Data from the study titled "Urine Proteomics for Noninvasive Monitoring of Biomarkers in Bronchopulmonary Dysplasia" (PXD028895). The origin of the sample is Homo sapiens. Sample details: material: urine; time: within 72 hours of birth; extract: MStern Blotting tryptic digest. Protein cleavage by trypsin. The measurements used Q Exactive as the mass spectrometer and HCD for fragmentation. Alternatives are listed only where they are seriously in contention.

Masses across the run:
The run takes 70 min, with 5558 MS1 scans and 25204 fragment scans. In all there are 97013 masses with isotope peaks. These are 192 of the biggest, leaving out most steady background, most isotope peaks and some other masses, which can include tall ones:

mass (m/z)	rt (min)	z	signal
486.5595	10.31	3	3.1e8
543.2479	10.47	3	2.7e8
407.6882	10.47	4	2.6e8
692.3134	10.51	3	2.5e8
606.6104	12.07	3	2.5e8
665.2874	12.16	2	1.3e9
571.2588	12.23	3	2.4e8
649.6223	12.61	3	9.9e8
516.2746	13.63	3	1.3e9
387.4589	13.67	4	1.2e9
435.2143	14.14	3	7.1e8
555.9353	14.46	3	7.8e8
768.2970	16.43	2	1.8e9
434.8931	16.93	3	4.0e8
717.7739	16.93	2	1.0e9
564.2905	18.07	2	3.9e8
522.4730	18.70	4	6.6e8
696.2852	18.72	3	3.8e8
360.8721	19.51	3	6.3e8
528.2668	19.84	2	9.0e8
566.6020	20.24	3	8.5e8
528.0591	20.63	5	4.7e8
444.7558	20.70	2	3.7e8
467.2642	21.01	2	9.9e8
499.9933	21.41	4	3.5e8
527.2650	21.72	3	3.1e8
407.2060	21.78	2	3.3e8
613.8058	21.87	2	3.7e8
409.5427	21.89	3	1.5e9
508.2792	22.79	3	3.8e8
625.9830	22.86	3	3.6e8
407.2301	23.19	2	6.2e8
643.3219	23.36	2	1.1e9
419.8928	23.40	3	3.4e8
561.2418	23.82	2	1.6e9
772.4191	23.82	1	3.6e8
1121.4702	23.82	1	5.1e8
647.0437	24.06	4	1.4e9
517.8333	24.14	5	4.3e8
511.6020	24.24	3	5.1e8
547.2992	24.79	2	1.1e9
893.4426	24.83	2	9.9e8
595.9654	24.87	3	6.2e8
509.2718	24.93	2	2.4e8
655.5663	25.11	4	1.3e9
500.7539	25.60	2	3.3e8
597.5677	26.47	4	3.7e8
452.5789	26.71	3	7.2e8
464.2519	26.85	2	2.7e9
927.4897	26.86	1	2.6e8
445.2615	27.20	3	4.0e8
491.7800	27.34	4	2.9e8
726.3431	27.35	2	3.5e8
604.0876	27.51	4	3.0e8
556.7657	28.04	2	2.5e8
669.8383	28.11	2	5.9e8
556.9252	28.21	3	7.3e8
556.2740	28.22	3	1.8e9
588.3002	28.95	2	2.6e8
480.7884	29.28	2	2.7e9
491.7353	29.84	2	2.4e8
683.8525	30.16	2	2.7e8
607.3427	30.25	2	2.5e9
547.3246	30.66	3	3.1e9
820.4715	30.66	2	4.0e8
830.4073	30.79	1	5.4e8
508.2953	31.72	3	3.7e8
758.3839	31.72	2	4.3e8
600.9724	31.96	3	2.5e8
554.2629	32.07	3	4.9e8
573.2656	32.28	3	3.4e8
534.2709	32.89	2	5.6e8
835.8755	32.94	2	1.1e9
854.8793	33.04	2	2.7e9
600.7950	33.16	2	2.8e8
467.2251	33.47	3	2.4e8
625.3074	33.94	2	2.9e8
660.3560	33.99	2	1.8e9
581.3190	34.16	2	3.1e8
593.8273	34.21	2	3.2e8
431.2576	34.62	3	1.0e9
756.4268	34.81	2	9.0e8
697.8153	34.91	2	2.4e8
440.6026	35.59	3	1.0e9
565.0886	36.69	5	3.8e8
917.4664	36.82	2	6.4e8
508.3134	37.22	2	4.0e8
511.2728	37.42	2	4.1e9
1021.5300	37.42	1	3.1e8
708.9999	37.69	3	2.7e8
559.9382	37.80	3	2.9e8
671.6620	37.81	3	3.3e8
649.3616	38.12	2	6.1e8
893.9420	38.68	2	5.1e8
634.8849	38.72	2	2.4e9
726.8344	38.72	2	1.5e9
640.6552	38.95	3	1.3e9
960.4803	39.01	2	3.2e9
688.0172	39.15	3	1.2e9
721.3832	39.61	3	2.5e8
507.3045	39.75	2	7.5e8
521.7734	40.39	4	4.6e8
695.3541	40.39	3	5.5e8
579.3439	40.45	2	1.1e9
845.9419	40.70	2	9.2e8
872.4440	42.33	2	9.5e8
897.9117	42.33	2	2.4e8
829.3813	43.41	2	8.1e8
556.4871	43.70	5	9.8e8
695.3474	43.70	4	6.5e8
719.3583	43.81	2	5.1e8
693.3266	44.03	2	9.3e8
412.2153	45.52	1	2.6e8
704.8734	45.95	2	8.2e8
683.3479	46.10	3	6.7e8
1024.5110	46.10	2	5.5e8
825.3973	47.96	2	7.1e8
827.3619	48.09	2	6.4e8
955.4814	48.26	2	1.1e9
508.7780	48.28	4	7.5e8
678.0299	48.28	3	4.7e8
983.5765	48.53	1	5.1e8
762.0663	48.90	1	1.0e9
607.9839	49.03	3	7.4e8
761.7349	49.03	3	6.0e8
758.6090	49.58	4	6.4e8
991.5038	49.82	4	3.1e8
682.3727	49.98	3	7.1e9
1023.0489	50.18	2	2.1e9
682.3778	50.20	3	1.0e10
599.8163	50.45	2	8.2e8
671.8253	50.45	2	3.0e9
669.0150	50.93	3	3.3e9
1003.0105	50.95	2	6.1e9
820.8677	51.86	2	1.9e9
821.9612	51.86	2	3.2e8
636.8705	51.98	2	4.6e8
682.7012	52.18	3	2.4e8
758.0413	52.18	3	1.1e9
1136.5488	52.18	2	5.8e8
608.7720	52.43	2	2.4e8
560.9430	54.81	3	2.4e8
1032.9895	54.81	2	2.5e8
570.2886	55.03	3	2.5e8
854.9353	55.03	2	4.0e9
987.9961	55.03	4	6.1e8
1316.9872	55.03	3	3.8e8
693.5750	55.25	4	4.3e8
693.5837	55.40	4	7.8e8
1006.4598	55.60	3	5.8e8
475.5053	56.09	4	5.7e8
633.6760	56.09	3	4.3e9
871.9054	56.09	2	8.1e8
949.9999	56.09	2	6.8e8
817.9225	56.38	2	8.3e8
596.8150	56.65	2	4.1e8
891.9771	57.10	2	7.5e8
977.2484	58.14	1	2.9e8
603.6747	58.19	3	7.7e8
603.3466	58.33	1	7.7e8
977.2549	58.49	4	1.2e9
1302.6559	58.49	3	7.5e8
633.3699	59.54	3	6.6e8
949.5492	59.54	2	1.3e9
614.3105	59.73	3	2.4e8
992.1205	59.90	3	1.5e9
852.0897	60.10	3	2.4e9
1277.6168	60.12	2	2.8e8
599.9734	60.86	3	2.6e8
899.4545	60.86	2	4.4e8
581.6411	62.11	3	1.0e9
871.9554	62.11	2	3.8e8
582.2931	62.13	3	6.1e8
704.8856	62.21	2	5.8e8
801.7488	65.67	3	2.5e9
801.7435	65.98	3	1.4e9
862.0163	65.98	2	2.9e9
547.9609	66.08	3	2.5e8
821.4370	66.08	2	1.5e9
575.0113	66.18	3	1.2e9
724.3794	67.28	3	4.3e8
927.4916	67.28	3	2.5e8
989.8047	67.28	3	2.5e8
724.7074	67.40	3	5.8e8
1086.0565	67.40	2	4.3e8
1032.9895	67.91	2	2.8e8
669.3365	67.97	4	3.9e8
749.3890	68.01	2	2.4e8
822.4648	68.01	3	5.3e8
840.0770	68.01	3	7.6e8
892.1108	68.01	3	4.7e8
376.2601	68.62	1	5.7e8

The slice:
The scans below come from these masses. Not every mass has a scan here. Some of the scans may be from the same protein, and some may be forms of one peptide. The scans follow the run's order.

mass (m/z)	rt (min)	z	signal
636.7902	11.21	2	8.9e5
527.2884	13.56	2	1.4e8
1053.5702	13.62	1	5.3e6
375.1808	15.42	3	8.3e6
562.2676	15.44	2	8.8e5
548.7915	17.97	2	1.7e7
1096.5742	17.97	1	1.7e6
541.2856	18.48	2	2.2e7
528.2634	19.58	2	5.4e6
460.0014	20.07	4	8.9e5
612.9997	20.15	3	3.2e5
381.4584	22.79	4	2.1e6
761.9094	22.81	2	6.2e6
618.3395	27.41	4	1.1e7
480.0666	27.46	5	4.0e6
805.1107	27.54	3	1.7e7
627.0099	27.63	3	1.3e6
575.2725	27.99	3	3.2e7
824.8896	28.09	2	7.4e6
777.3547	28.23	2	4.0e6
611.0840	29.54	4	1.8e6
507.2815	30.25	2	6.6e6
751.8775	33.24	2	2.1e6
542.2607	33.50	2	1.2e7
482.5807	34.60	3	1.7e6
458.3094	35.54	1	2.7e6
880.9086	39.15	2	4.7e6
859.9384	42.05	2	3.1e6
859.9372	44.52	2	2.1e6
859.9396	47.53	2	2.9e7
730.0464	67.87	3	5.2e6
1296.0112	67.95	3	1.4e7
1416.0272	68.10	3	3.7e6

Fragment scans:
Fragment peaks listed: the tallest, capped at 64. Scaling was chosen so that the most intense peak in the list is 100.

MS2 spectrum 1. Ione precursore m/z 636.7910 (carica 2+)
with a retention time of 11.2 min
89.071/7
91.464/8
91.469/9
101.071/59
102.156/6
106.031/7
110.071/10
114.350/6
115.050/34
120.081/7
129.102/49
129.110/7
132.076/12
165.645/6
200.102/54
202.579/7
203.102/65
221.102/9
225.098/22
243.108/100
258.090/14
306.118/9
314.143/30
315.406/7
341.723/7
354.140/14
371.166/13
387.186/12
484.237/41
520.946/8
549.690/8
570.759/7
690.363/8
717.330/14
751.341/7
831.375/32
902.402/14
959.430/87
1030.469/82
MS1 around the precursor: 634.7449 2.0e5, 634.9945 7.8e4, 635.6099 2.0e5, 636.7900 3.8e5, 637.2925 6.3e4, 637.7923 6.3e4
What each peak is:
ion	m/z
y2 +PS	203.102
y6	717.330
y7 +N	831.375
y8 +A	902.402
y9 +G	959.430
y10 +A	1030.469
b1 +[+43.0058]-A	115.050
b2 +Q	243.108
b3 +A	314.143
b4 +G	371.166
y11-H2O 2+	570.759
b2-H2O	225.098
b4-NH3	354.140
internal-QA	200.102
internal-PC[+57.0215]	258.090
imm Q	101.071
Likeliest peptide: [+43.0058]-AQAGANTRPC[+57.0215]PS
Posterior probability: 85%
Could also be: none
From: Basement membrane-specific heparan sulfate proteoglycan core protein (HSPG2, P98160)

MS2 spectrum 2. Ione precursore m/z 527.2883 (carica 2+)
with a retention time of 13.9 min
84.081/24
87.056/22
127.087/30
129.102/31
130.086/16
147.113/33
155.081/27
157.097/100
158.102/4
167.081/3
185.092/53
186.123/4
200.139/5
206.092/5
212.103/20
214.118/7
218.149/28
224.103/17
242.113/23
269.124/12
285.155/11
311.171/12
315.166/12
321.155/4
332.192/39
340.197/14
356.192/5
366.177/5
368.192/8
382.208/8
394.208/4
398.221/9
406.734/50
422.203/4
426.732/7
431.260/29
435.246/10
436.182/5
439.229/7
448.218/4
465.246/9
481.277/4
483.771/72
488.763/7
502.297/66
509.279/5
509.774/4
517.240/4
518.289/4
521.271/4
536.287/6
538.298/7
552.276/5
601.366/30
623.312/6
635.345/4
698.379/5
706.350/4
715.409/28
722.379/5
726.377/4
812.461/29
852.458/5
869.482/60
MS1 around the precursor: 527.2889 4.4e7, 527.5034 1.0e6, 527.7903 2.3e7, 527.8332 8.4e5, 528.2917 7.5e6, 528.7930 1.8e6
What each peak is:
ion	m/z
y1 +K	147.113
y2 +A	218.149
y3 +N	332.192
y4 +V	431.260
y5 +A	502.297
y6 +V	601.366
y7 +N	715.409
y8 +P	812.461
y8 2+	406.734
y9 +G	869.482
y9 2+	435.246
y10 2+ +P	483.771
b2 +SP	185.092
b3 +G	242.113
b6 +PNV	552.276
b7 +A	623.312
b8 +V	722.379
y1-H2O	129.102
y1-NH3	130.086
y2-H2O	200.139
y3-NH3	315.166
y7-NH3	698.379
y8-NH3 2+	398.221
y9-NH3	852.458
y9-NH3 2+	426.732
b2-H2O	167.081
b3-H2O	224.103
b4-H2O	321.155
b5-NH3	436.182
a2	157.097
a3	214.118
internal-PG-CO	127.087
internal-PG	155.081
internal-PN	212.103
internal-GPN	269.124
internal-NVA	285.155
internal-PNV	311.171
internal-AVNA	356.192
internal-PGPN	366.177
internal-GPNV	368.192
internal-PNVA	382.208
internal-PGPNV	465.246
internal-PNVAV	481.277
imm K-NH3	84.081
imm N	87.056
a2 iso1	158.102
Likeliest peptide: SPGPNVAVNAK
Posterior probability: 99%
Could also be: none
From: Basement membrane-specific heparan sulfate proteoglycan core protein (HSPG2, P98160)

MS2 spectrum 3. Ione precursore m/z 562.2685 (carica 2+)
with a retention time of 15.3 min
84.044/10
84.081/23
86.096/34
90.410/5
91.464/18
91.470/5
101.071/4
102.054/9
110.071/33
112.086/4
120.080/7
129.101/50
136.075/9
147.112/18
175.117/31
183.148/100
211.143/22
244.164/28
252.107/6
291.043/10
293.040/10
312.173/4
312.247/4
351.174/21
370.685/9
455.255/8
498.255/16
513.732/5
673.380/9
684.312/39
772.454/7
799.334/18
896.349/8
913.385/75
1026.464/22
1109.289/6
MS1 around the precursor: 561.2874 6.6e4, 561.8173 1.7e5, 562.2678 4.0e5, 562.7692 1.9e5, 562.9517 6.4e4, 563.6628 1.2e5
What each peak is:
ion	m/z
y1 +R	175.117
y2 +H	312.173
y3 +W	498.255
y5 +GE	684.312
y6 +D	799.334
y7 +N	913.385
y8 +I	1026.464
y8 2+	513.732
b2 +PI	211.143
y7-NH3	896.349
a2	183.148
imm E-H2O	84.044
imm L/I	86.096
imm E	102.054
imm H	110.071
imm R-NH3	112.086
Likeliest peptide: PINDGEWHR
Posterior probability: 99%
Could also be: none
From: Basement membrane-specific heparan sulfate proteoglycan core protein (HSPG2, P98160)

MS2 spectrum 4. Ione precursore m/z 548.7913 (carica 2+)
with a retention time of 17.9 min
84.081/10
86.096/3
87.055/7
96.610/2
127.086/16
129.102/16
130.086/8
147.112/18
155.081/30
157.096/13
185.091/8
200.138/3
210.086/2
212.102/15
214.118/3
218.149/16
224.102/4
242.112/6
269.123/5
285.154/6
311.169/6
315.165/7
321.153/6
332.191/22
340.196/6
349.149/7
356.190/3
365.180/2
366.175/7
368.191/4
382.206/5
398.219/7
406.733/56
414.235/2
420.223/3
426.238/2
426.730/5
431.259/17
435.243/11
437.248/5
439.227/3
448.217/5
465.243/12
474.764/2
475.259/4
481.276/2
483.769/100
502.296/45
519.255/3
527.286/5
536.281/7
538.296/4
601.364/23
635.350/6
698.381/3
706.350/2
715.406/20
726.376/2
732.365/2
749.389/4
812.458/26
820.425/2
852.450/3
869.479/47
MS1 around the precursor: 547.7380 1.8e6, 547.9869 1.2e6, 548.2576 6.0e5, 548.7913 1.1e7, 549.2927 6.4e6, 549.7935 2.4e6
Against scan 2, the neutral mass is about 43.01 Da heavier. Recurring here: scan 2's y5, y6, y7, y8, y8 2+, y9, y9 2+ and y10 2+.
What each peak is:
ion	m/z
y1 +K	147.112
y2 +A	218.149
y3 +N	332.191
y4 +V	431.259
y5 +A	502.296
y6 +V	601.364
y7 +N	715.406
y8 +P	812.458
y8 2+	406.733
y9 +G	869.479
y9 2+	435.243
y10 2+ +P	483.769
y1-H2O	129.102
y1-NH3	130.086
y2-H2O	200.138
y3-NH3	315.165
y4-NH3	414.235
y7-NH3	698.381
y8-NH3 2+	398.219
y9-NH3	852.450
y9-NH3 2+	426.730
y10-NH3 2+	475.259
b2-H2O	210.086
internal-PG-CO	127.086
internal-PG	155.081
internal-PN	212.102
internal-NV	214.118
internal-GPN	269.123
internal-NVA	285.154
internal-PNV	311.169
internal-AVNA	356.190
internal-PGPN	366.175
internal-GPNV	368.191
internal-PNVA	382.206
internal-PGPNV	465.243
internal-PNVAV	481.276
internal-PGPNVA	536.281
imm K-NH3	84.081
imm N	87.055
Likeliest peptide: [+43.0058]-SPGPNVAVNAK
Posterior probability: 90%
Could also be: none
From: Basement membrane-specific heparan sulfate proteoglycan core protein (HSPG2, P98160)

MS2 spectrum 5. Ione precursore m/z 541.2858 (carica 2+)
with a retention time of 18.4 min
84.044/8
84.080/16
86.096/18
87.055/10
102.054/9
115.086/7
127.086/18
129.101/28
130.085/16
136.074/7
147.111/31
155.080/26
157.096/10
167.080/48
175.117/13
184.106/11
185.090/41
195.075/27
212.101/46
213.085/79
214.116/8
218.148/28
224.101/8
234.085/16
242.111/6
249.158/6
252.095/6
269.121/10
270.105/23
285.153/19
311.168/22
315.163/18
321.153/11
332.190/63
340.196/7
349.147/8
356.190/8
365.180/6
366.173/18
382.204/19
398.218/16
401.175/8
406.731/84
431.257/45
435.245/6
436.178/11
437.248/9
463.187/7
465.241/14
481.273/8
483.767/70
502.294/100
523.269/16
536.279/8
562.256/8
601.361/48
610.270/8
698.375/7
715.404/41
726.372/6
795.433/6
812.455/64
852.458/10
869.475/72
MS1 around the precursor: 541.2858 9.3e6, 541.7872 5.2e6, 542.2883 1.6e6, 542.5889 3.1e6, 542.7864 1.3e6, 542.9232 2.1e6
Relative to scan 2, this peptide measures about 27.99 Da heavier. Recurring here: scan 2's y5, y6, y7, y8, y8 2+, y9, y9 2+ and y10 2+. Moved by the same mass: that scan's b2 to 213.085, b3 to 270.105.
What each peak is:
ion	m/z
y1 +K	147.111
y2 +A	218.148
y3 +N	332.190
y4 +V	431.257
y5 +A	502.294
y6 +V	601.361
y7 +N	715.404
y8 +P	812.455
y8 2+	406.731
y9 +G	869.475
y9 2+	435.245
y10 2+ +P	483.767
b2 +[+27.9949]-SP	213.085
b3 +G	270.105
y1-H2O	129.101
y1-NH3	130.085
y3-NH3	315.163
y7-NH3	698.375
y8-NH3	795.433
y8-NH3 2+	398.218
y9-NH3	852.458
b2-H2O	195.075
b3-H2O	252.095
b4-H2O	349.147
b5-H2O	463.187
b6-H2O	562.256
a2	185.090
a3	242.111
internal-PG-CO	127.086
internal-PG	155.080
internal-PN-CO	184.106
internal-PN	212.101
internal-NV	214.116
internal-GPN	269.121
internal-NVA	285.153
internal-PNV	311.168
internal-AVNA	356.190
internal-PGPN	366.173
internal-PNVA	382.204
internal-PGPNV	465.241
internal-PNVAV	481.273
internal-PGPNVA	536.279
imm K-NH3	84.080
imm N	87.055
Likeliest peptide: [+27.9949]-SPGPNVAVNAK
Posterior probability: 55%
Could also be: S[+27.9949]PGPNVAVNAK (prob. 30%)
The fragments leave the site open.
From: Basement membrane-specific heparan sulfate proteoglycan core protein (HSPG2, P98160)

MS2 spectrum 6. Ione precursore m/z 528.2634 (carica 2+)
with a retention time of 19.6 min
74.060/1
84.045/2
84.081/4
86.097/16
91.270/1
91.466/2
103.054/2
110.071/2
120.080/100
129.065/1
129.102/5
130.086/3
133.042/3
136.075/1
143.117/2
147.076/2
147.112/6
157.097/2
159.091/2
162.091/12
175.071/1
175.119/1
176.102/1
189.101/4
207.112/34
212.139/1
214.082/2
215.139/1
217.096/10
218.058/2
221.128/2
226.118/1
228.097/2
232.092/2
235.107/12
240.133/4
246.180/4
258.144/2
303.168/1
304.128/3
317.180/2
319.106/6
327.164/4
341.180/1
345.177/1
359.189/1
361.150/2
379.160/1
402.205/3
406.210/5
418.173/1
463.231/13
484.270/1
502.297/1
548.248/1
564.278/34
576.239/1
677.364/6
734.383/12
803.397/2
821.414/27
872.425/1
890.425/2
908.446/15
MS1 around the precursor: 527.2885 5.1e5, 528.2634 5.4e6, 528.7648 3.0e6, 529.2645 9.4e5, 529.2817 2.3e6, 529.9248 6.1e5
What each peak is:
ion	m/z
y1 +K	147.112
y2 +V	246.180
y3 +C[+57.0215]	406.210
y4 +G	463.231
y5 +T	564.278
y6 +I	677.364
y7 +G	734.383
y8 +S	821.414
y9 +S	908.446
b2 +FS	235.107
b4 +SG	379.160
y1-H2O	129.102
y1-NH3	130.086
y8-H2O	803.397
y8-H2O 2+	402.205
b2-H2O	217.096
b3-H2O	304.128
b4-H2O	361.150
a2	207.112
internal-SS-CO	147.076
internal-SS	175.071
internal-SSG-H2O	214.082
internal-IT	215.139
internal-GC[+57.0215]	218.058
internal-SSG	232.092
internal-SGI-H2O	240.133
internal-SGI	258.144
internal-TGC[+57.0215]	319.106
internal-SSGI	345.177
internal-SGIT	359.189
internal-TGC[+57.0215]V	418.173
imm T	74.060
imm K-NH3	84.081
imm L/I	86.097
imm F	120.080
imm C(cam)	133.042
Likeliest peptide: FSSGITGC[+57.0215]VK
Posterior probability: 99%
Could also be: none
From: Basement membrane-specific heparan sulfate proteoglycan core protein (HSPG2, P98160)

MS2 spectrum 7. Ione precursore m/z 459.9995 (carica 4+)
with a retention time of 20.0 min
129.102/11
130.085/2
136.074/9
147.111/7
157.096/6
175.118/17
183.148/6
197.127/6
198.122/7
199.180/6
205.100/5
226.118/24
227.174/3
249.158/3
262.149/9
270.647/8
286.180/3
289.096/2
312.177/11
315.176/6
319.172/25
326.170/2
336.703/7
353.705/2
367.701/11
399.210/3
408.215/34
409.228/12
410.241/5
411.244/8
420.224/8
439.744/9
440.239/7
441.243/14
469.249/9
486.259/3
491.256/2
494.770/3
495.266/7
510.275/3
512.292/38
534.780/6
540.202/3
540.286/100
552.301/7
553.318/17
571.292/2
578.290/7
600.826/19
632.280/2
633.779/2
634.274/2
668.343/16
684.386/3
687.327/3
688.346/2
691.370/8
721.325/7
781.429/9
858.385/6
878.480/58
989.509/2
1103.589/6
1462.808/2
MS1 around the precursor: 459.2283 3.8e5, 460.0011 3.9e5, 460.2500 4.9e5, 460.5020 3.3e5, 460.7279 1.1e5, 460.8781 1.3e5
What each peak is:
ion	m/z
y1 +R	175.118
y2 +H	312.177
y3 +Q	440.239
y4 +L	553.318
y5 +D	668.343
y6 +L	781.429
y7 +P	878.480
y7 2+	439.744
y9 +PQ	1103.589
y9 2+	552.301
y10 2+ +P	600.826
b3 +SAR	315.176
b5 +PG	469.249
b6 +A	540.286
b6 2+	270.647
b7 2+ +P	319.172
b8 2+ +P	367.701
y8-NH3	989.509
y8-H2O 2+	494.770
a6	512.292
internal-PQ-CO	198.122
internal-PQ	226.118
internal-PLD	326.170
internal-PPPQ	420.224
Likeliest peptide: SARPGAPPPQPLDLQHR
Posterior probability: 99%
Could also be: none
From: Basement membrane-specific heparan sulfate proteoglycan core protein (HSPG2, P98160)

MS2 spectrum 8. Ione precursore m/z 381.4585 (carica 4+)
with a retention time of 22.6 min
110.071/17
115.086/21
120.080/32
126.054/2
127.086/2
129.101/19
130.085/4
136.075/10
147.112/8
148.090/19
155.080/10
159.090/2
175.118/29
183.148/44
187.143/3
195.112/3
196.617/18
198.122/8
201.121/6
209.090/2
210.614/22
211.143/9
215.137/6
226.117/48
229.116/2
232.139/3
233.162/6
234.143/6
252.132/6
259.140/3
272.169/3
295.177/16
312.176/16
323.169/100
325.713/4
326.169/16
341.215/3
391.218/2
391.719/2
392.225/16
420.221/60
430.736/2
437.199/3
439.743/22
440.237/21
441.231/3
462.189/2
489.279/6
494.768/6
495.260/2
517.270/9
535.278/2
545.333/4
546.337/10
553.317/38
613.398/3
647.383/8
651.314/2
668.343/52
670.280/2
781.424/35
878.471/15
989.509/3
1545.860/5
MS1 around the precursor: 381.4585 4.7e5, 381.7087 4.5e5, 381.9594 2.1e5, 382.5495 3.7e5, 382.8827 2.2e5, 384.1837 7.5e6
Compared with scan 7, the neutral mass is about 314.16 Da lighter. Shared peaks include scan 7's y1, y2, y3, y4, y5, y6, y7 and y7 2+. Moved by the same mass: that scan's b5 to 155.080 (b2 here), b6 to 226.117 (b3 here).
What each peak is:
ion	m/z
y1 +R	175.118
y2 +H	312.176
y3 +Q	440.237
y4 +L	553.317
y5 +D	668.343
y6 +L	781.424
y6 2+	391.218
y7 +P	878.471
y7 2+	439.743
b2 +PG	155.080
b3 +A	226.117
b4 +P	323.169
b5 +P	420.221
b6 +P	517.270
y5-NH3	651.314
y7-H2O 2+	430.736
y8-NH3	989.509
y8-H2O 2+	494.768
y8-NH3 2+	495.260
a2	127.086
a3	198.122
a4	295.177
a5	392.225
a6	489.279
internal-PL-CO	183.148
internal-PP	195.112
internal-LD-CO	201.121
internal-PL	211.143
internal-LD	229.116
internal-PLD	326.169
imm H	110.071
Likeliest peptide: PGAPPPQPLDLQHR
Posterior probability: 99%
Could also be: none
From: Basement membrane-specific heparan sulfate proteoglycan core protein (HSPG2, P98160)

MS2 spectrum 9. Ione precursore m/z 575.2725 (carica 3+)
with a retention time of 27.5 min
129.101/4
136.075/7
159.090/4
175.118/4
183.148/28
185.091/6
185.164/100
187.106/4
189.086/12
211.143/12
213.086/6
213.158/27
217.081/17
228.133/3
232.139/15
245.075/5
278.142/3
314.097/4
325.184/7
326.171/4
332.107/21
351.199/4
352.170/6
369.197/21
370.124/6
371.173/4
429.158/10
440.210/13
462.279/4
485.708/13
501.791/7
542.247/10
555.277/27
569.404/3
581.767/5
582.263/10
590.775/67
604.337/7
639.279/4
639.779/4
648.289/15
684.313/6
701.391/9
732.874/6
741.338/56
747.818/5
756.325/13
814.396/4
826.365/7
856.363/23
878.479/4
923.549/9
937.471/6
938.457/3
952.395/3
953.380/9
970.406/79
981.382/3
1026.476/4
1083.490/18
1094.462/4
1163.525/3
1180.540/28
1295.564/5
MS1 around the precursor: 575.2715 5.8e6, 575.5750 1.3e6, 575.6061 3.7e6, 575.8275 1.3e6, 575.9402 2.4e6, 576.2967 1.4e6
What each peak is:
ion	m/z
y1 +R	175.118
y2 +H[+57.0215]	369.197
y3 +W	555.277
y3 2+	278.142
y4 +E	684.313
y5 +G	741.338
y5 2+	371.173
y6 +D	856.363
y7 +N	970.406
y7 2+	485.708
y8 +I	1083.490
y8 2+	542.247
y9 +P	1180.540
y9 2+	590.775
y10 +D	1295.564
y10 2+	648.289
y12 2+ +SE	756.325
b2 +LV	213.158
y2-NH3	352.170
y7-H2O	952.395
y7-NH3	953.380
y9-NH3	1163.525
y9-H2O 2+	581.767
y9-NH3 2+	582.263
y10-H2O 2+	639.279
y10-NH3 2+	639.779
y12-NH3 2+	747.818
a2	185.164
internal-PI-CO	183.148
internal-DP-CO	185.091
internal-VS	187.106
internal-SE-CO	189.086
internal-PI	211.143
internal-DP	213.086
internal-SE	217.081
internal-IN	228.133
internal-ED	245.075
internal-SED-H2O	314.097
internal-PIN	325.184
internal-DPI	326.171
internal-SED	332.107
internal-SEDP	429.158
internal-DPIN	440.210
imm W	159.090
Likeliest peptide: LVSEDPINDGEWH[+57.0215]R
Posterior probability: 70%
Could also be: none
From: Basement membrane-specific heparan sulfate proteoglycan core protein (HSPG2, P98160), if the peptide is right

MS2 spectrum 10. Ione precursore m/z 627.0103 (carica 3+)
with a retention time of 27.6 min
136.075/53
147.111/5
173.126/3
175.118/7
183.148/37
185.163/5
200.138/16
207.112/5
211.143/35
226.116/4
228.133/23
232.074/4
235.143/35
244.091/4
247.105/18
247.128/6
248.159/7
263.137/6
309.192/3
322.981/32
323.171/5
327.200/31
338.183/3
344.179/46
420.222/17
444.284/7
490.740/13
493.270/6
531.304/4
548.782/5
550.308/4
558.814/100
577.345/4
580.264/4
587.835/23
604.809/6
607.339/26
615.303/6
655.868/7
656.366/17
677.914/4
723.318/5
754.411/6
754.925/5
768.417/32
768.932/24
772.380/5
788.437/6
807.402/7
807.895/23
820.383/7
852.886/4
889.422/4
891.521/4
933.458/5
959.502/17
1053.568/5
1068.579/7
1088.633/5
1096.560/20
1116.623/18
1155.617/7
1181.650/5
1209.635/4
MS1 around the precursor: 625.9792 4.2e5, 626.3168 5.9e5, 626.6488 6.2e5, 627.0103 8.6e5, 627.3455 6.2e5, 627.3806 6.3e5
What each peak is:
ion	m/z
y2 +LD	247.128
y3 +P	344.179
b2 +NL	228.133
b3 +V	327.200
b5 +LH	577.345
b8 +SAR	891.521
b11 +PGA	1116.623
b11 2+	558.814
b12 2+ +P	607.339
b13 2+ +P	655.868
b15 2+ +PQ	768.417
b3-H2O	309.192
b11-NH3 2+	550.308
a2	200.138
internal-PGA	226.116
internal-PPQ	323.171
internal-LHS	338.183
internal-PPPQ	420.222
Likeliest peptide: NLVLHSARPGAPPPQPLD
Posterior probability: 99%
Could also be: none
From: Basement membrane-specific heparan sulfate proteoglycan core protein (HSPG2, P98160)

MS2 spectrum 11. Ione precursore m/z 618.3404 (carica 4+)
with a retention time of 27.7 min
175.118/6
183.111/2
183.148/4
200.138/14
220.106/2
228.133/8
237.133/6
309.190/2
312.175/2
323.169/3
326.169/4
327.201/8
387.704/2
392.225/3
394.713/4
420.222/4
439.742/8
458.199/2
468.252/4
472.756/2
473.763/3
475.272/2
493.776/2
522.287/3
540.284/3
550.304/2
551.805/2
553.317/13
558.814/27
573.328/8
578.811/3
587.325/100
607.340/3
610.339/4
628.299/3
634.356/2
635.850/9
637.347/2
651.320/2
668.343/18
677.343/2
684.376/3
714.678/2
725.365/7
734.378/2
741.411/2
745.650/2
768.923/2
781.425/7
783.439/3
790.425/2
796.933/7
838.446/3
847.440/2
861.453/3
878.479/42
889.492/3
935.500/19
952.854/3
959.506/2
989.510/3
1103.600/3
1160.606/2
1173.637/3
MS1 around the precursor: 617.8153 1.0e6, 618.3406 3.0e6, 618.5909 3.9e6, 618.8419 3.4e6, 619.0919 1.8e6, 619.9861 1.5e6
Compared with scan 7, the neutral mass is about 633.36 Da heavier. Shared peaks include scan 7's y1, y2, y4, y5, y6, y7 and y7 2+. Moved by the same mass, divided by the ion's charge: scan 7's b6 to 1173.637 (b11 here), b6 2+ to 587.325 (b11 2+ here), b7 2+ to 635.850 (b12 2+ here), b8 2+ to 684.376 (b13 2+ here).
What each peak is:
ion	m/z
y1 +R	175.118
y2 +H	312.175
y4 +LQ	553.317
y5 +D	668.343
y6 +L	781.425
y7 +P	878.479
y7 2+	439.742
b2 +NL	228.133
b3 +V	327.201
b5 +LH[+57.0215]	634.356
b10 2+	551.805
b11 +A	1173.637
b11 2+	587.325
b12 2+ +P	635.850
b13 2+ +P	684.376
b15 2+ +PQ	796.933
b18 2+ +PLD	959.506
y5-NH3	651.320
y7-NH3	861.453
y8-NH3	989.510
b3-H2O	309.190
b11-NH3 2+	578.811
a2	200.138
internal-PPQ	323.169
internal-PLD	326.169
internal-PPPQ	420.222
Likeliest peptide: NLVLH[+57.0215]SARPGAPPPQPLDLQHR
Posterior probability: 70%
Could also be: none
From: Basement membrane-specific heparan sulfate proteoglycan core protein (HSPG2, P98160), if the peptide is right

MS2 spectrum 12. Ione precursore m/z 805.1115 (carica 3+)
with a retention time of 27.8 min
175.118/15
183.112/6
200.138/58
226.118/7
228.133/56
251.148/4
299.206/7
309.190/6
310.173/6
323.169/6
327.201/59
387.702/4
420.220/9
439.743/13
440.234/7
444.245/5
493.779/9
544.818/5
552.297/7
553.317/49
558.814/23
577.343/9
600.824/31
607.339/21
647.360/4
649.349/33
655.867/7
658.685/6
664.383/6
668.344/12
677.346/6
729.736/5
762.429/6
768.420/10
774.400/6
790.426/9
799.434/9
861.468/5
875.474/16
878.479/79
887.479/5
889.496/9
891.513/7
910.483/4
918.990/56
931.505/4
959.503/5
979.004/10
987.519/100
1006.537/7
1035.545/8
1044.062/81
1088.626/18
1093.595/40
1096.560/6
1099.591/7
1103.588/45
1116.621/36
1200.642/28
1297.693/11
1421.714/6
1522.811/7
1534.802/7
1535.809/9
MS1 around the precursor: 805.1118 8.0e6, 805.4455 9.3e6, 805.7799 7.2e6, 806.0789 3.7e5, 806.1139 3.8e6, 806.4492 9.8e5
Against scan 10, the neutral mass is about 534.30 Da heavier. Recurring here: that scan's b3, b5, b8, b11, b11 2+, b12 2+, b13 2+ and b15 2+. Shifted by that mass: scan 10's y3 to 878.479 (y7 here).
What each peak is:
ion	m/z
y1 +R	175.118
y3 +QH	440.234
y4 +L	553.317
y5 +D	668.344
y7 +PL	878.479
y7 2+	439.743
y8 +Q	1006.537
y9 +P	1103.588
y9 2+	552.297
y10 +P	1200.642
y10 2+	600.824
y11 +P	1297.693
y11 2+	649.349
y14 +PGA	1522.811
y16 2+ +AR	875.474
y17 2+ +S	918.990
y18 2+ +H	987.519
y19 2+ +L	1044.062
y20 2+ +V	1093.595
b2 +NL	228.133
b3 +V	327.201
b5 +LH	577.343
b8 +SAR	891.513
b11 +PGA	1116.621
b11 2+	558.814
b12 2+ +P	607.339
b13 2+ +P	655.867
b15 2+ +PQ	768.420
y17-NH3 2+	910.483
y18-NH3 2+	979.004
y19-NH3 2+	1035.545
b3-H2O	309.190
b3-NH3	310.173
b11-NH3	1099.591
a2	200.138
a3	299.206
a11	1088.626
parent-NH3 3+	799.434
internal-PQ	226.118
internal-LH	251.148
internal-PPQ	323.169
internal-PPPQ	420.220
Likeliest peptide: NLVLHSARPGAPPPQPLDLQHR
Posterior probability: 99%
Could also be: none
From: Basement membrane-specific heparan sulfate proteoglycan core protein (HSPG2, P98160)

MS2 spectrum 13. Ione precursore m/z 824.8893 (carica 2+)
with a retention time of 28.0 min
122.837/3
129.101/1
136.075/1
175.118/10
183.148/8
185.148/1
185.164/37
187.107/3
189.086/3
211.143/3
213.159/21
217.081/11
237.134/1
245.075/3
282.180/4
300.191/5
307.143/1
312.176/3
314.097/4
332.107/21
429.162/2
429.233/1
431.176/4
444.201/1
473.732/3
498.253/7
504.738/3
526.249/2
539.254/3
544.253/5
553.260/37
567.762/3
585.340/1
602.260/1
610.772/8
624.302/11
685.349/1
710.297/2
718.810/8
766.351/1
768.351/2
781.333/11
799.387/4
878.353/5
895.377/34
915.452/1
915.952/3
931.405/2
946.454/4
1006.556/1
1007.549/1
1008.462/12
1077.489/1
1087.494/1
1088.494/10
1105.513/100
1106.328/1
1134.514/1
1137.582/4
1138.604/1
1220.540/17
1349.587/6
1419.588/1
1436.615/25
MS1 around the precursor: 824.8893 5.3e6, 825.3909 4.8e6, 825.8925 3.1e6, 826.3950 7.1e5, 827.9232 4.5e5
Against scan 3, this peptide measures about 525.24 Da heavier. The peaks in common include scan 3's y1, y2 and y3.
What each peak is:
ion	m/z
y1 +R	175.118
y2 +H	312.176
y3 +W	498.253
y6 +D[-18.0106]GE	781.333
y7 +N	895.377
y8 +I	1008.462
y8 2+	504.738
y9 +P	1105.513
y9 2+	553.260
y10 +D	1220.540
y10 2+	610.772
y11 +E	1349.587
y12 +S	1436.615
y12 2+	718.810
y13 2+ +V	768.351
b2 +LV	213.159
b3 +S	300.191
b4 +E	429.233
y7-NH3	878.353
y9-H2O	1087.494
y9-NH3	1088.494
y10-NH3 2+	602.260
y12-NH3	1419.588
y12-NH3 2+	710.297
b3-H2O	282.180
b5-H2O	526.249
a2	185.164
internal-PI-CO	183.148
internal-VS	187.107
internal-SE-CO	189.086
internal-PI	211.143
internal-SE	217.081
internal-ED	245.075
internal-SED-H2O	314.097
internal-SED	332.107
internal-SEDP	429.162
internal-VSED	431.176
Likeliest peptide: LVSEDPIND[-18.0106]GEWHR
Posterior probability: 75%
Could also be: LVSEDPINDGE[-18.0106]WHR (prob. 15%)
The fragments leave the site open.
From: Basement membrane-specific heparan sulfate proteoglycan core protein (HSPG2, P98160)

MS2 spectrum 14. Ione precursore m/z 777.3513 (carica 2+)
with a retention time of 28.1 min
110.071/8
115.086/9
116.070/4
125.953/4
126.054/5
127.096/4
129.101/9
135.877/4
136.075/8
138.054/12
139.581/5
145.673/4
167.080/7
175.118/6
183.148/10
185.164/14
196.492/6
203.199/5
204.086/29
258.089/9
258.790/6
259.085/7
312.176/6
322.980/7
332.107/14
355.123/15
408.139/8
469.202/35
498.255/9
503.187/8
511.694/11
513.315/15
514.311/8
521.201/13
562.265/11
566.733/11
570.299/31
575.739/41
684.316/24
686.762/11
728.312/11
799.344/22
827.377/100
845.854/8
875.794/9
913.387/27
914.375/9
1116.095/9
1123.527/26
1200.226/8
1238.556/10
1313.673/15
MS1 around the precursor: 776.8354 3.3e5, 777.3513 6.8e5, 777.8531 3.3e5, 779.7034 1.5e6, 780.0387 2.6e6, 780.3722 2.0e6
Relative to scan 3, this peptide measures about 430.17 Da heavier. Shared peaks include scan 3's y1, y2, y3, y5, y6 and y7.
What each peak is:
ion	m/z
y1 +R	175.118
y2 +H	312.176
y3 +W	498.255
y5 +GE	684.316
y6 +D	799.344
y7 +N	913.387
y9 +PI	1123.527
y9 2+	562.265
y10 +D	1238.556
internal-SED	332.107
imm H	110.071
Likeliest peptide: VSEDPINDGEWHR
Posterior probability: 99%
Could also be: none
From: Basement membrane-specific heparan sulfate proteoglycan core protein (HSPG2, P98160)

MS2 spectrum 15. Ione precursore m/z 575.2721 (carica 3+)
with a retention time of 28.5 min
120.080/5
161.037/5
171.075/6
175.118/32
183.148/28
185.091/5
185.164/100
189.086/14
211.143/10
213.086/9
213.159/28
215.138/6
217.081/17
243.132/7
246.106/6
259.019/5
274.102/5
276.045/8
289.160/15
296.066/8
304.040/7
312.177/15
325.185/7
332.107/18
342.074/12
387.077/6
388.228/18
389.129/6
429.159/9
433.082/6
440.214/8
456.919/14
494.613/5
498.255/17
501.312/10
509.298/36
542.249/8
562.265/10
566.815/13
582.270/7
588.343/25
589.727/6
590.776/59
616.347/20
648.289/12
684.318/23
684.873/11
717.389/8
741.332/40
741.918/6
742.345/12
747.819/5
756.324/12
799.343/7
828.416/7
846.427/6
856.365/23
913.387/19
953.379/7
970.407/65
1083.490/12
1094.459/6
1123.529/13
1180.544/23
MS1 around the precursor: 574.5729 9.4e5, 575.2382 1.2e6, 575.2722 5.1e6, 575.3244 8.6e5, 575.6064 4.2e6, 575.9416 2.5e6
Compared with scan 14, this peptide measures about 170.11 Da heavier. Shared peaks include that scan's y1, y2 and y3. Shifted by that mass: scan 14's y7 to 1083.490 (y8 here).
What each peak is:
ion	m/z
y1 +R	175.118
y2 +H	312.177
y3 +W	498.255
y4 +E[+57.0215]	684.318
y5 +G	741.332
y6 +D	856.365
y7 +N	970.407
y8 +I	1083.490
y8 2+	542.249
y9 +P	1180.544
y9 2+	590.776
y10 2+ +D	648.289
y12 2+ +SE	756.324
b2 +LV	213.159
y7-NH3	953.379
y12-NH3 2+	747.819
a2	185.164
internal-PI-CO	183.148
internal-DP-CO	185.091
internal-SE-CO	189.086
internal-PI	211.143
internal-DP	213.086
internal-SE	217.081
internal-PIN	325.185
internal-SED	332.107
internal-SEDP	429.159
internal-DPIN	440.214
Likeliest peptide: LVSEDPINDGE[+57.0215]WHR
Posterior probability: 80%
Could also be: LVSEDPIND[+57.0215]GEWHR (prob. 10%)
The fragments leave the site open.
From: Basement membrane-specific heparan sulfate proteoglycan core protein (HSPG2, P98160)

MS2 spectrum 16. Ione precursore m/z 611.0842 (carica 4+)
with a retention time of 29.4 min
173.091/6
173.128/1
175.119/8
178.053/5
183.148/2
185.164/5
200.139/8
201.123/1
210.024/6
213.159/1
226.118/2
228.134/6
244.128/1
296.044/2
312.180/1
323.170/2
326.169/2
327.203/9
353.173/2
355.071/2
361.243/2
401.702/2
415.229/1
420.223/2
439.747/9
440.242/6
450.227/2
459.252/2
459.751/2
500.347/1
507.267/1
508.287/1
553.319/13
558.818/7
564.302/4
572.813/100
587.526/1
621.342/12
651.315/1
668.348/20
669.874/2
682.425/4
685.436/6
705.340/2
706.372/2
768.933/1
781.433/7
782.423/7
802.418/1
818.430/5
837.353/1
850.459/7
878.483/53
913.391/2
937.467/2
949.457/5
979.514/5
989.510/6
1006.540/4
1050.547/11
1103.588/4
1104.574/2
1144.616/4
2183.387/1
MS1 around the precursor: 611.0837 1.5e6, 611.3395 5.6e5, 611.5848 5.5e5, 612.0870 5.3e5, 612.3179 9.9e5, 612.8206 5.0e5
Compared with scan 12, the neutral mass is about 28.00 Da heavier. Recurring here: scan 12's y1, y3, y4, y5, y7, y7 2+, y8 and y9. Moved by the same mass, divided by the ion's charge: scan 12's b11 to 1144.616, b11 2+ to 572.813, b12 2+ to 621.342, b13 2+ to 669.874, b15 2+ to 782.423.
What each peak is:
ion	m/z
y1 +R	175.119
y2 +H	312.180
y3 +Q	440.242
y4 +L	553.319
y5 +D	668.348
y6 +L	781.433
y7 +P	878.483
y7 2+	439.747
y8 +Q	1006.540
y9 +P	1103.588
b2 +NL	228.134
b3 +V	327.203
b11	1144.616
b11 2+	572.813
b12 2+ +P	621.342
b13 2+ +P	669.874
b15 2+ +PQ	782.423
y5-NH3	651.315
y5-NH3 2+	326.169
y8-NH3	989.510
b11-NH3 2+	564.302
a2	200.139
internal-LV-CO	185.164
internal-LV	213.159
internal-PQ	226.118
internal-PPQ	323.170
internal-PPPQ	420.223
Likeliest peptide: NLVLHS[+27.9949]ARPGAPPPQPLDLQHR
Posterior probability: 80%
Could also be: none
From: Basement membrane-specific heparan sulfate proteoglycan core protein (HSPG2, P98160), if the peptide is right

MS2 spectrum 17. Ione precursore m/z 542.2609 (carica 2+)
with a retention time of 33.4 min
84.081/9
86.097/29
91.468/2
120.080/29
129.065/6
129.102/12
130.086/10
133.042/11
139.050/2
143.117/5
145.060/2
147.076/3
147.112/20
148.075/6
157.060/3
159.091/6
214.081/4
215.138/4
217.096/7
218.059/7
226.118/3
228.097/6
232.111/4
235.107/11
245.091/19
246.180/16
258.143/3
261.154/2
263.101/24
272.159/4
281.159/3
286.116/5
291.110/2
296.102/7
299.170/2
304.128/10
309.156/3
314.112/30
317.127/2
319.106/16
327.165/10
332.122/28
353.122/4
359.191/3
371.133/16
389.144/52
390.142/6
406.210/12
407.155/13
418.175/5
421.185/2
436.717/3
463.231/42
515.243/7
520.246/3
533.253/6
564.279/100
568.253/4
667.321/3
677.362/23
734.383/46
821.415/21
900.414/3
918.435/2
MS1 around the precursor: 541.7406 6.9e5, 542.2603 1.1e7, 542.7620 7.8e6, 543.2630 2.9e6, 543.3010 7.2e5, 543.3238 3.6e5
What each peak is:
ion	m/z
y1 +K	147.112
y2 +V	246.180
y3 +C[+57.0215]	406.210
y4 +G	463.231
y5 +T	564.279
y6 +I	677.362
y7 +G	734.383
y8 +S	821.415
b2 +[+27.9949]-FS	263.101
b4 +SG	407.155
y1-H2O	129.102
y1-NH3	130.086
b2-H2O	245.091
b3-H2O	332.122
b4-H2O	389.144
a1	148.075
a2	235.107
parent-H2O 2+	533.253
internal-SG	145.060
internal-IT	215.138
internal-GC[+57.0215]	218.059
internal-SGI	258.143
internal-GIT	272.159
internal-GC[+57.0215]V	317.127
internal-TGC[+57.0215]	319.106
internal-SGIT	359.191
internal-TGC[+57.0215]V	418.175
imm K-NH3	84.081
imm L/I	86.097
imm F	120.080
imm C(cam)	133.042
Likeliest peptide: [+27.9949]-FSSGITGC[+57.0215]VK
Posterior probability: 45%
Could also be: FS[+27.9949]SGITGC[+57.0215]VK (prob. 45%)
The fragments leave the site open.
From: Basement membrane-specific heparan sulfate proteoglycan core protein (HSPG2, P98160)

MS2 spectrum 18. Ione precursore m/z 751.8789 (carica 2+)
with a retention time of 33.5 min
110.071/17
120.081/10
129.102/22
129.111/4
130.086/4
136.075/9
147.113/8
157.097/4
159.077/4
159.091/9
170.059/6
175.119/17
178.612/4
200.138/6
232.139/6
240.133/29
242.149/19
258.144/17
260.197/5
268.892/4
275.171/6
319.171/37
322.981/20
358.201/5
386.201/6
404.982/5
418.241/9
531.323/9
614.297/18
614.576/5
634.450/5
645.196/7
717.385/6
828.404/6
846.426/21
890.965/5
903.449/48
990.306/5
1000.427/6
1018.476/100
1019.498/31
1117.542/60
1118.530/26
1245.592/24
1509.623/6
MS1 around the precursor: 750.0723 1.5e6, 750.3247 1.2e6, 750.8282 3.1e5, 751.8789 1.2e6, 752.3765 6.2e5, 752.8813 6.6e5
What each peak is:
ion	m/z
y1 +R	175.119
y2 +G	232.139
y3 +S	319.171
y4 +V	418.241
y5 +L	531.323
y6 +E[+57.0215]	717.385
y7 +E	846.426
y8 +G	903.449
y9 +D	1018.476
y10 +V	1117.542
y11 +Q	1245.592
b3 +GSI	258.144
b4 +Q	386.201
y11-H2O 2+	614.297
b3-H2O	240.133
internal-IQ	242.149
imm R	129.111
Likeliest peptide: GSIQVDGEE[+57.0215]LVSGR
Posterior probability: 70%
Could also be: none
From: Basement membrane-specific heparan sulfate proteoglycan core protein (HSPG2, P98160), if the peptide is right

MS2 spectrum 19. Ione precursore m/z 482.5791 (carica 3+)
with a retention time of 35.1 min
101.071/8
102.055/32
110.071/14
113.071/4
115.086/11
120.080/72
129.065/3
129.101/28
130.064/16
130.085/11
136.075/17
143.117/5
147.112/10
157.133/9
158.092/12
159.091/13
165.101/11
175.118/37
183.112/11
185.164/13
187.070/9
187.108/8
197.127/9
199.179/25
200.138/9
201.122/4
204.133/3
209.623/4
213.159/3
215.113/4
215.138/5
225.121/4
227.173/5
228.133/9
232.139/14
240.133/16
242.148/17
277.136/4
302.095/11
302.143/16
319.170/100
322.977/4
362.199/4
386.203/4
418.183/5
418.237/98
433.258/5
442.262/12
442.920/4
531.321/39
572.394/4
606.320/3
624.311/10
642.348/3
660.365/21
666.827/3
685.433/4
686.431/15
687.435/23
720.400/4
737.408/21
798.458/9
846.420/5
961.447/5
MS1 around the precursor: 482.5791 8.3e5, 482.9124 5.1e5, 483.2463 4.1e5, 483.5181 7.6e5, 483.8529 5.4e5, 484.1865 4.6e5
What each peak is:
ion	m/z
y1 +R	175.118
y2 +G	232.139
y3 +S	319.170
y4 +V	418.237
y4 2+	209.623
y5 +L	531.321
y6 +E	660.365
y8 +GE	846.420
y9 +D	961.447
b4	386.203
y1-NH3	158.092
y2-NH3	215.113
y3-NH3	302.143
y6-H2O	642.348
b3-H2O	240.133
internal-SI-H2O	183.112
internal-LV-CO	185.164
internal-GE	187.070
internal-VS	187.108
internal-QV-CO	200.138
internal-SI	201.122
internal-LV	213.159
internal-QV	228.133
internal-IQ	242.148
internal-DGE	302.095
imm Q	101.071
imm E	102.055
Likeliest peptide: GSIQVDGEELVSGR
Posterior probability: 99%
Could also be: none
From: Basement membrane-specific heparan sulfate proteoglycan core protein (HSPG2, P98160)

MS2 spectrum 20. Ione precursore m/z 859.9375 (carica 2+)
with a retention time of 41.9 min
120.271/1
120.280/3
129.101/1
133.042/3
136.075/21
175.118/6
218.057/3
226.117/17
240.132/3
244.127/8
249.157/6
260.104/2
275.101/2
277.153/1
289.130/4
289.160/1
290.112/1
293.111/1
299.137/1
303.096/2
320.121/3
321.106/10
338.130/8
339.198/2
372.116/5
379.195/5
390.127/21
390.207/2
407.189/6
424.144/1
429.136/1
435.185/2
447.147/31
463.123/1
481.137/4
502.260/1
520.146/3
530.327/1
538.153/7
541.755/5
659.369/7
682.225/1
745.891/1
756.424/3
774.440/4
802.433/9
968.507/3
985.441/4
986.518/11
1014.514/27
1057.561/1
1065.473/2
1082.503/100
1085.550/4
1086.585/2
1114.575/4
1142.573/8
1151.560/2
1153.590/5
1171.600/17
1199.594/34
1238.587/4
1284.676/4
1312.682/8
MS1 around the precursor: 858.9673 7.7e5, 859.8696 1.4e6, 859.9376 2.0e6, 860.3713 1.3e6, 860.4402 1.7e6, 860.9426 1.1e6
What each peak is:
ion	m/z
y1 +R	175.118
y3 +GG	289.160
y4 +T	390.207
y8	802.433
y10 +PD	1014.514
y11 +A	1085.550
y12 +G	1142.573
y13 +G	1199.594
y14 +I	1312.682
b3 +GSV	244.127
b4 +Y	407.189
b3-H2O	226.117
b5-H2O	502.260
a4	379.195
imm Y	136.075
Likeliest peptide: GSVYIGGAPDVAT[+27.9949]LTGGR
Posterior probability: 70%
Could also be: none
From: Basement membrane-specific heparan sulfate proteoglycan core protein (HSPG2, P98160), if the peptide is right

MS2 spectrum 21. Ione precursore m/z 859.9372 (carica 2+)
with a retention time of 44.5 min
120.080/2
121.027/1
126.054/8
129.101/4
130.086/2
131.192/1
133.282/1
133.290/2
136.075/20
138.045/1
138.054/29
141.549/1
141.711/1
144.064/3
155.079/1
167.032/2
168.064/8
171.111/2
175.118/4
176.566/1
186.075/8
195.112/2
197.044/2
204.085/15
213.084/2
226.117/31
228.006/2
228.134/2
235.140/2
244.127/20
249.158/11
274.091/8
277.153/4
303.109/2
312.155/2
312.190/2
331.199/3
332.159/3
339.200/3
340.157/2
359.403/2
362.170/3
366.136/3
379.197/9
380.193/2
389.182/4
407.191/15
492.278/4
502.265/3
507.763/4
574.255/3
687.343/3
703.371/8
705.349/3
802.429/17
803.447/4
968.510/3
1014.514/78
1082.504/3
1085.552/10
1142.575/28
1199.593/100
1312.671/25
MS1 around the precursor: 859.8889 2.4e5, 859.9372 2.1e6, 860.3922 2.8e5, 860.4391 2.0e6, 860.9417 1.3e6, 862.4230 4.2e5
What each peak is:
ion	m/z
y1 +R	175.118
y7	703.371
y8 +V	802.429
y10 +PD	1014.514
y10 2+	507.763
y11 +A	1085.552
y12 +G	1142.575
y13 +G	1199.593
y14 +I	1312.671
b3 +GSV	244.127
b4 +Y	407.191
b8	705.349
b3-H2O	226.117
b4-H2O	389.182
b5-H2O	502.265
b8-H2O	687.343
a4	379.197
internal-IG	171.111
internal-PD	213.084
internal-IGG	228.134
internal-YI-CO	249.158
internal-YI	277.153
internal-PDV	312.155
imm Y	136.075
Likeliest peptide: GSVYIGGAPDVAT[+27.9949]LTGGR
Posterior probability: 45%
Could also be: GSVYIGGAPDVATLT[+27.9949]GGR (prob. 45%)
The fragments leave the site open.
From: Basement membrane-specific heparan sulfate proteoglycan core protein (HSPG2, P98160)

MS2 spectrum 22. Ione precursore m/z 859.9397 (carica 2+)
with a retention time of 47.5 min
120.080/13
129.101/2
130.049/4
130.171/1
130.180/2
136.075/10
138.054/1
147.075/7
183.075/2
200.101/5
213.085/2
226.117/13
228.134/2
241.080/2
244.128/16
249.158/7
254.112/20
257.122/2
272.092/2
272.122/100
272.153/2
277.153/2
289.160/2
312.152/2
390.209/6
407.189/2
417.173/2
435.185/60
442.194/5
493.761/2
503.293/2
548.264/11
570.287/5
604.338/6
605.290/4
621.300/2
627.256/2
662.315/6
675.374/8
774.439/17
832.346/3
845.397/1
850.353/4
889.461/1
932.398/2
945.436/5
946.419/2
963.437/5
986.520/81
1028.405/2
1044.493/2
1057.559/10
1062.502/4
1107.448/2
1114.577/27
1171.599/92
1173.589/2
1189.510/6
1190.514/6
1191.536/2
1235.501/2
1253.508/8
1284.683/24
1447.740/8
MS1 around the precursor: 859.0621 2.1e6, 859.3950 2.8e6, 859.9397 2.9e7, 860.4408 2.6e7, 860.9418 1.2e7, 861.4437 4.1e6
What each peak is:
ion	m/z
y3 +GGR	289.160
y4 +T	390.209
y5 +L	503.293
y6 +T	604.338
y7 +A	675.374
y8 +V	774.439
y9 +D	889.461
y10 +P	986.520
y10 2+	493.761
y11 +A	1057.559
y12 +G	1114.577
y13 +G	1171.599
y14 +I	1284.683
y15 +Y	1447.740
b3 +[+27.9949]-GSV	272.122
b4 +Y	435.185
b5 +I	548.264
b6 +G	605.290
b7 +G	662.315
b10 +APD	945.436
b11 +V	1044.493
b3-H2O	254.112
b4-H2O	417.173
a3	244.128
a4	407.189
internal-PD	213.085
internal-GAP	226.117
internal-IGG	228.134
internal-YI-CO	249.158
internal-YI	277.153
internal-PDV	312.152
imm Y	136.075
Likeliest peptide: [+27.9949]-GSVYIGGAPDVATLTGGR
Posterior probability: 80%
Could also be: GS[+27.9949]VYIGGAPDVATLTGGR (prob. 5%)
The fragments leave the site open.
From: Basement membrane-specific heparan sulfate proteoglycan core protein (HSPG2, P98160)

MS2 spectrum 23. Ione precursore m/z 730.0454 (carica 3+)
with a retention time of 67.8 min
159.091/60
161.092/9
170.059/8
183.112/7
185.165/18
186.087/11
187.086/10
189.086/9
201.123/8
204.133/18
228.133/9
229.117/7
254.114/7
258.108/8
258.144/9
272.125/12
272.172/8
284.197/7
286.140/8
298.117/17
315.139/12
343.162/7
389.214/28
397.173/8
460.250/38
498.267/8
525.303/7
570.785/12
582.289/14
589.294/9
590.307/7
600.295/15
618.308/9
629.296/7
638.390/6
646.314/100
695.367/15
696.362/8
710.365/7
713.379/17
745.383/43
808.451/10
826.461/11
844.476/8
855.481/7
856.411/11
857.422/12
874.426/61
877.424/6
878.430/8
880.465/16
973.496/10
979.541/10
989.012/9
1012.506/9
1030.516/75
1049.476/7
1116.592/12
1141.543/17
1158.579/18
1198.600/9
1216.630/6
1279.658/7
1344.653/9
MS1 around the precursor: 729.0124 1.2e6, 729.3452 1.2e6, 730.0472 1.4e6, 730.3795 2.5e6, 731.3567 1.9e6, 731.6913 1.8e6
What each peak is:
ion	m/z
y2 +GK	204.133
y4 +GQ	389.214
y5 +A	460.250
y6 +E	589.294
y7 +G	646.314
y8 +V	745.383
y9 +E	874.426
y10 +V	973.496
y11 +G	1030.516
y12 +Q	1158.579
y13 +W	1344.653
y21 3+	696.362
b2 +TS	189.086
b7	618.308
b9 +LL	844.476
y9-H2O	856.411
y11-H2O	1012.506
y12-NH3	1141.543
y12-H2O 2+	570.785
b3-H2O	272.125
b4-H2O	343.162
b7-H2O	600.295
b8-H2O	713.379
b9-H2O	826.461
b12-NH3	1198.600
a2	161.092
internal-QG	186.087
internal-VE-CO	201.123
internal-VE	229.117
internal-GEA	258.108
internal-SGL	258.144
internal-GLL	284.197
internal-GVE	286.140
imm W	159.091
y9-H2O iso1	857.422
Likeliest peptide: TSTASGLLLWQGVEVGEAGQGK
Posterior probability: 99%
Could also be: none
From: Basement membrane-specific heparan sulfate proteoglycan core protein (HSPG2, P98160)

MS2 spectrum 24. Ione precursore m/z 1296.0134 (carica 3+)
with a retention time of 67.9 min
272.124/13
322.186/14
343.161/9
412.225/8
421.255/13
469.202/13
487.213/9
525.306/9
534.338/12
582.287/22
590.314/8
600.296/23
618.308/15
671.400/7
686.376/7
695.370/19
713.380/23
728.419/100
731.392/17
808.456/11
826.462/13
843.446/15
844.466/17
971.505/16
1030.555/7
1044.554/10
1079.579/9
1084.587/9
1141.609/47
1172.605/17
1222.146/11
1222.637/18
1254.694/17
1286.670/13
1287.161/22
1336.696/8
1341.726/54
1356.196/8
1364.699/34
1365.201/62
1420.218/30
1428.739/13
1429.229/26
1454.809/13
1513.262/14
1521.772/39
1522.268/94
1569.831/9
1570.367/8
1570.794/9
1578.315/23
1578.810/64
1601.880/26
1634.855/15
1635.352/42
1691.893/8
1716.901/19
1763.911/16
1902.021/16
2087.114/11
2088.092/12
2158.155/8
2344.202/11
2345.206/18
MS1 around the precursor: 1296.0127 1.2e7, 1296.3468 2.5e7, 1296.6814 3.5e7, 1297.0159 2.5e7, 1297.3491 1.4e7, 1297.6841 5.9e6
Compared with scan 23, this peptide measures about 1697.90 Da heavier. Shared peaks include scan 23's b7. Shifted by that mass: that scan's y2 to 1902.021 (y17 here), y4 to 2087.114 (y19 here), y5 to 2158.155 (y20 here), y7 to 2344.202 (y22 here).
What each peak is:
ion	m/z
y2 +FR	322.186
y3 +V	421.255
y4 +L	534.338
y5 +H	671.400
y6 +G	728.419
y7 +D	843.446
y8 +Q	971.505
y9 +L	1084.587
y10 +G	1141.609
y11 +L	1254.694
y12 +S	1341.726
y13 +I	1454.809
y14 +F	1601.880
y15 +D	1716.901
y17 +GK	1902.021
y19 +GQ	2087.114
y20 +A	2158.155
y20 2+	1079.579
y22 +GE	2344.202
y22 2+	1172.605
y23 2+ +V	1222.146
y24 2+ +E	1286.670
y26 2+ +GV	1364.699
y27 2+ +Q	1428.739
y28 2+ +W	1521.772
y29 2+ +L	1578.315
y30 2+ +L	1634.855
b7	618.308
b8 +L	731.392
b10 +LW	1030.555
y26-NH3 2+	1356.196
y27-NH3 2+	1420.218
b3-H2O	272.124
b4-H2O	343.161
b6-H2O	487.213
b7-H2O	600.296
b8-H2O	713.380
b9-H2O	826.462
b31-H2O 2+	1570.794
a7	590.314
y23 2+ iso1	1222.637
y24 2+ iso1	1287.161
y26 2+ iso1	1365.201
y27 2+ iso1	1429.229
y28 2+ iso1	1522.268
y29 2+ iso1	1578.810
y30 2+ iso1	1635.352
y22 iso1	2345.206
Likeliest peptide: TSTASGLLLWQGVEVGEAGQGKDFISLGLQDGHLVFR
Posterior probability: 99%
Could also be: none
From: Basement membrane-specific heparan sulfate proteoglycan core protein (HSPG2, P98160)

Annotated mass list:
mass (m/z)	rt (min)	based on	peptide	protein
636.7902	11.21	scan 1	[+43.0058]-AQAGANTRPC[+57.0215]PS	HSPG2
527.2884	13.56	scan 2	SPGPNVAVNAK	HSPG2
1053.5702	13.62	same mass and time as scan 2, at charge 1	SPGPNVAVNAK	HSPG2
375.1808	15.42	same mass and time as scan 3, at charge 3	PINDGEWHR	HSPG2
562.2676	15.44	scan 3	PINDGEWHR	HSPG2
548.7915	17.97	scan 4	[+43.0058]-SPGPNVAVNAK	HSPG2
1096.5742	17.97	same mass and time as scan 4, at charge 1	[+43.0058]-SPGPNVAVNAK	HSPG2
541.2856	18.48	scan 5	[+27.9949]-SPGPNVAVNAK (site uncertain)	HSPG2
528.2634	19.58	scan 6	FSSGITGC[+57.0215]VK	HSPG2
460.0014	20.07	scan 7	SARPGAPPPQPLDLQHR	HSPG2
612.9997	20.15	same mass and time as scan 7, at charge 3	SARPGAPPPQPLDLQHR	HSPG2
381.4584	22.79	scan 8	PGAPPPQPLDLQHR	HSPG2
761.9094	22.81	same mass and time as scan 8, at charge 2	PGAPPPQPLDLQHR	HSPG2
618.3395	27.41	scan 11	NLVLH[+57.0215]SARPGAPPPQPLDLQHR (uncertain)	HSPG2, if the peptide is right
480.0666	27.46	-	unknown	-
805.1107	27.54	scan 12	NLVLHSARPGAPPPQPLDLQHR	HSPG2
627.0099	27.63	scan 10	NLVLHSARPGAPPPQPLD	HSPG2
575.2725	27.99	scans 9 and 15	LVSEDPINDGE[+57.0215]WHR (site uncertain)	HSPG2
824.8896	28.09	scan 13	LVSEDPIND[-18.0106]GEWHR (site uncertain)	HSPG2
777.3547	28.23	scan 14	VSEDPINDGEWHR	HSPG2
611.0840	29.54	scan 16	NLVLHS[+27.9949]ARPGAPPPQPLDLQHR (uncertain)	HSPG2, if the peptide is right
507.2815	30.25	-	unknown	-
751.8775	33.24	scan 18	GSIQVDGEE[+57.0215]LVSGR (uncertain)	HSPG2, if the peptide is right
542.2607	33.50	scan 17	[+27.9949]-FSSGITGC[+57.0215]VK (site uncertain)	HSPG2
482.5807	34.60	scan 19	GSIQVDGEELVSGR	HSPG2
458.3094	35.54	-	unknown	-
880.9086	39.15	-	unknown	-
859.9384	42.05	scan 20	GSVYIGGAPDVAT[+27.9949]LTGGR (uncertain)	HSPG2, if the peptide is right
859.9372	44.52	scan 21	GSVYIGGAPDVAT[+27.9949]LTGGR (site uncertain)	HSPG2
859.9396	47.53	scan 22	[+27.9949]-GSVYIGGAPDVATLTGGR (site uncertain)	HSPG2
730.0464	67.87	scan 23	TSTASGLLLWQGVEVGEAGQGK	HSPG2
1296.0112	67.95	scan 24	TSTASGLLLWQGVEVGEAGQGKDFISLGLQDGHLVFR	HSPG2
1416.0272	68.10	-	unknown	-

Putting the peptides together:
- Scans 1, 2, 3, 4, 5, 6, 7, 8, 10, 12, 13, 14, 15, 17, 19, 21, 22, 23 and 24: 14 peptides of Basement membrane-specific heparan sulfate proteoglycan core protein (HSPG2, P98160). These scans cover residues 4236-4272, 4282-4295 and 4305-4391 of its 4391 residues. Scans 9, 11, 16, 18 and 20 may belong here too.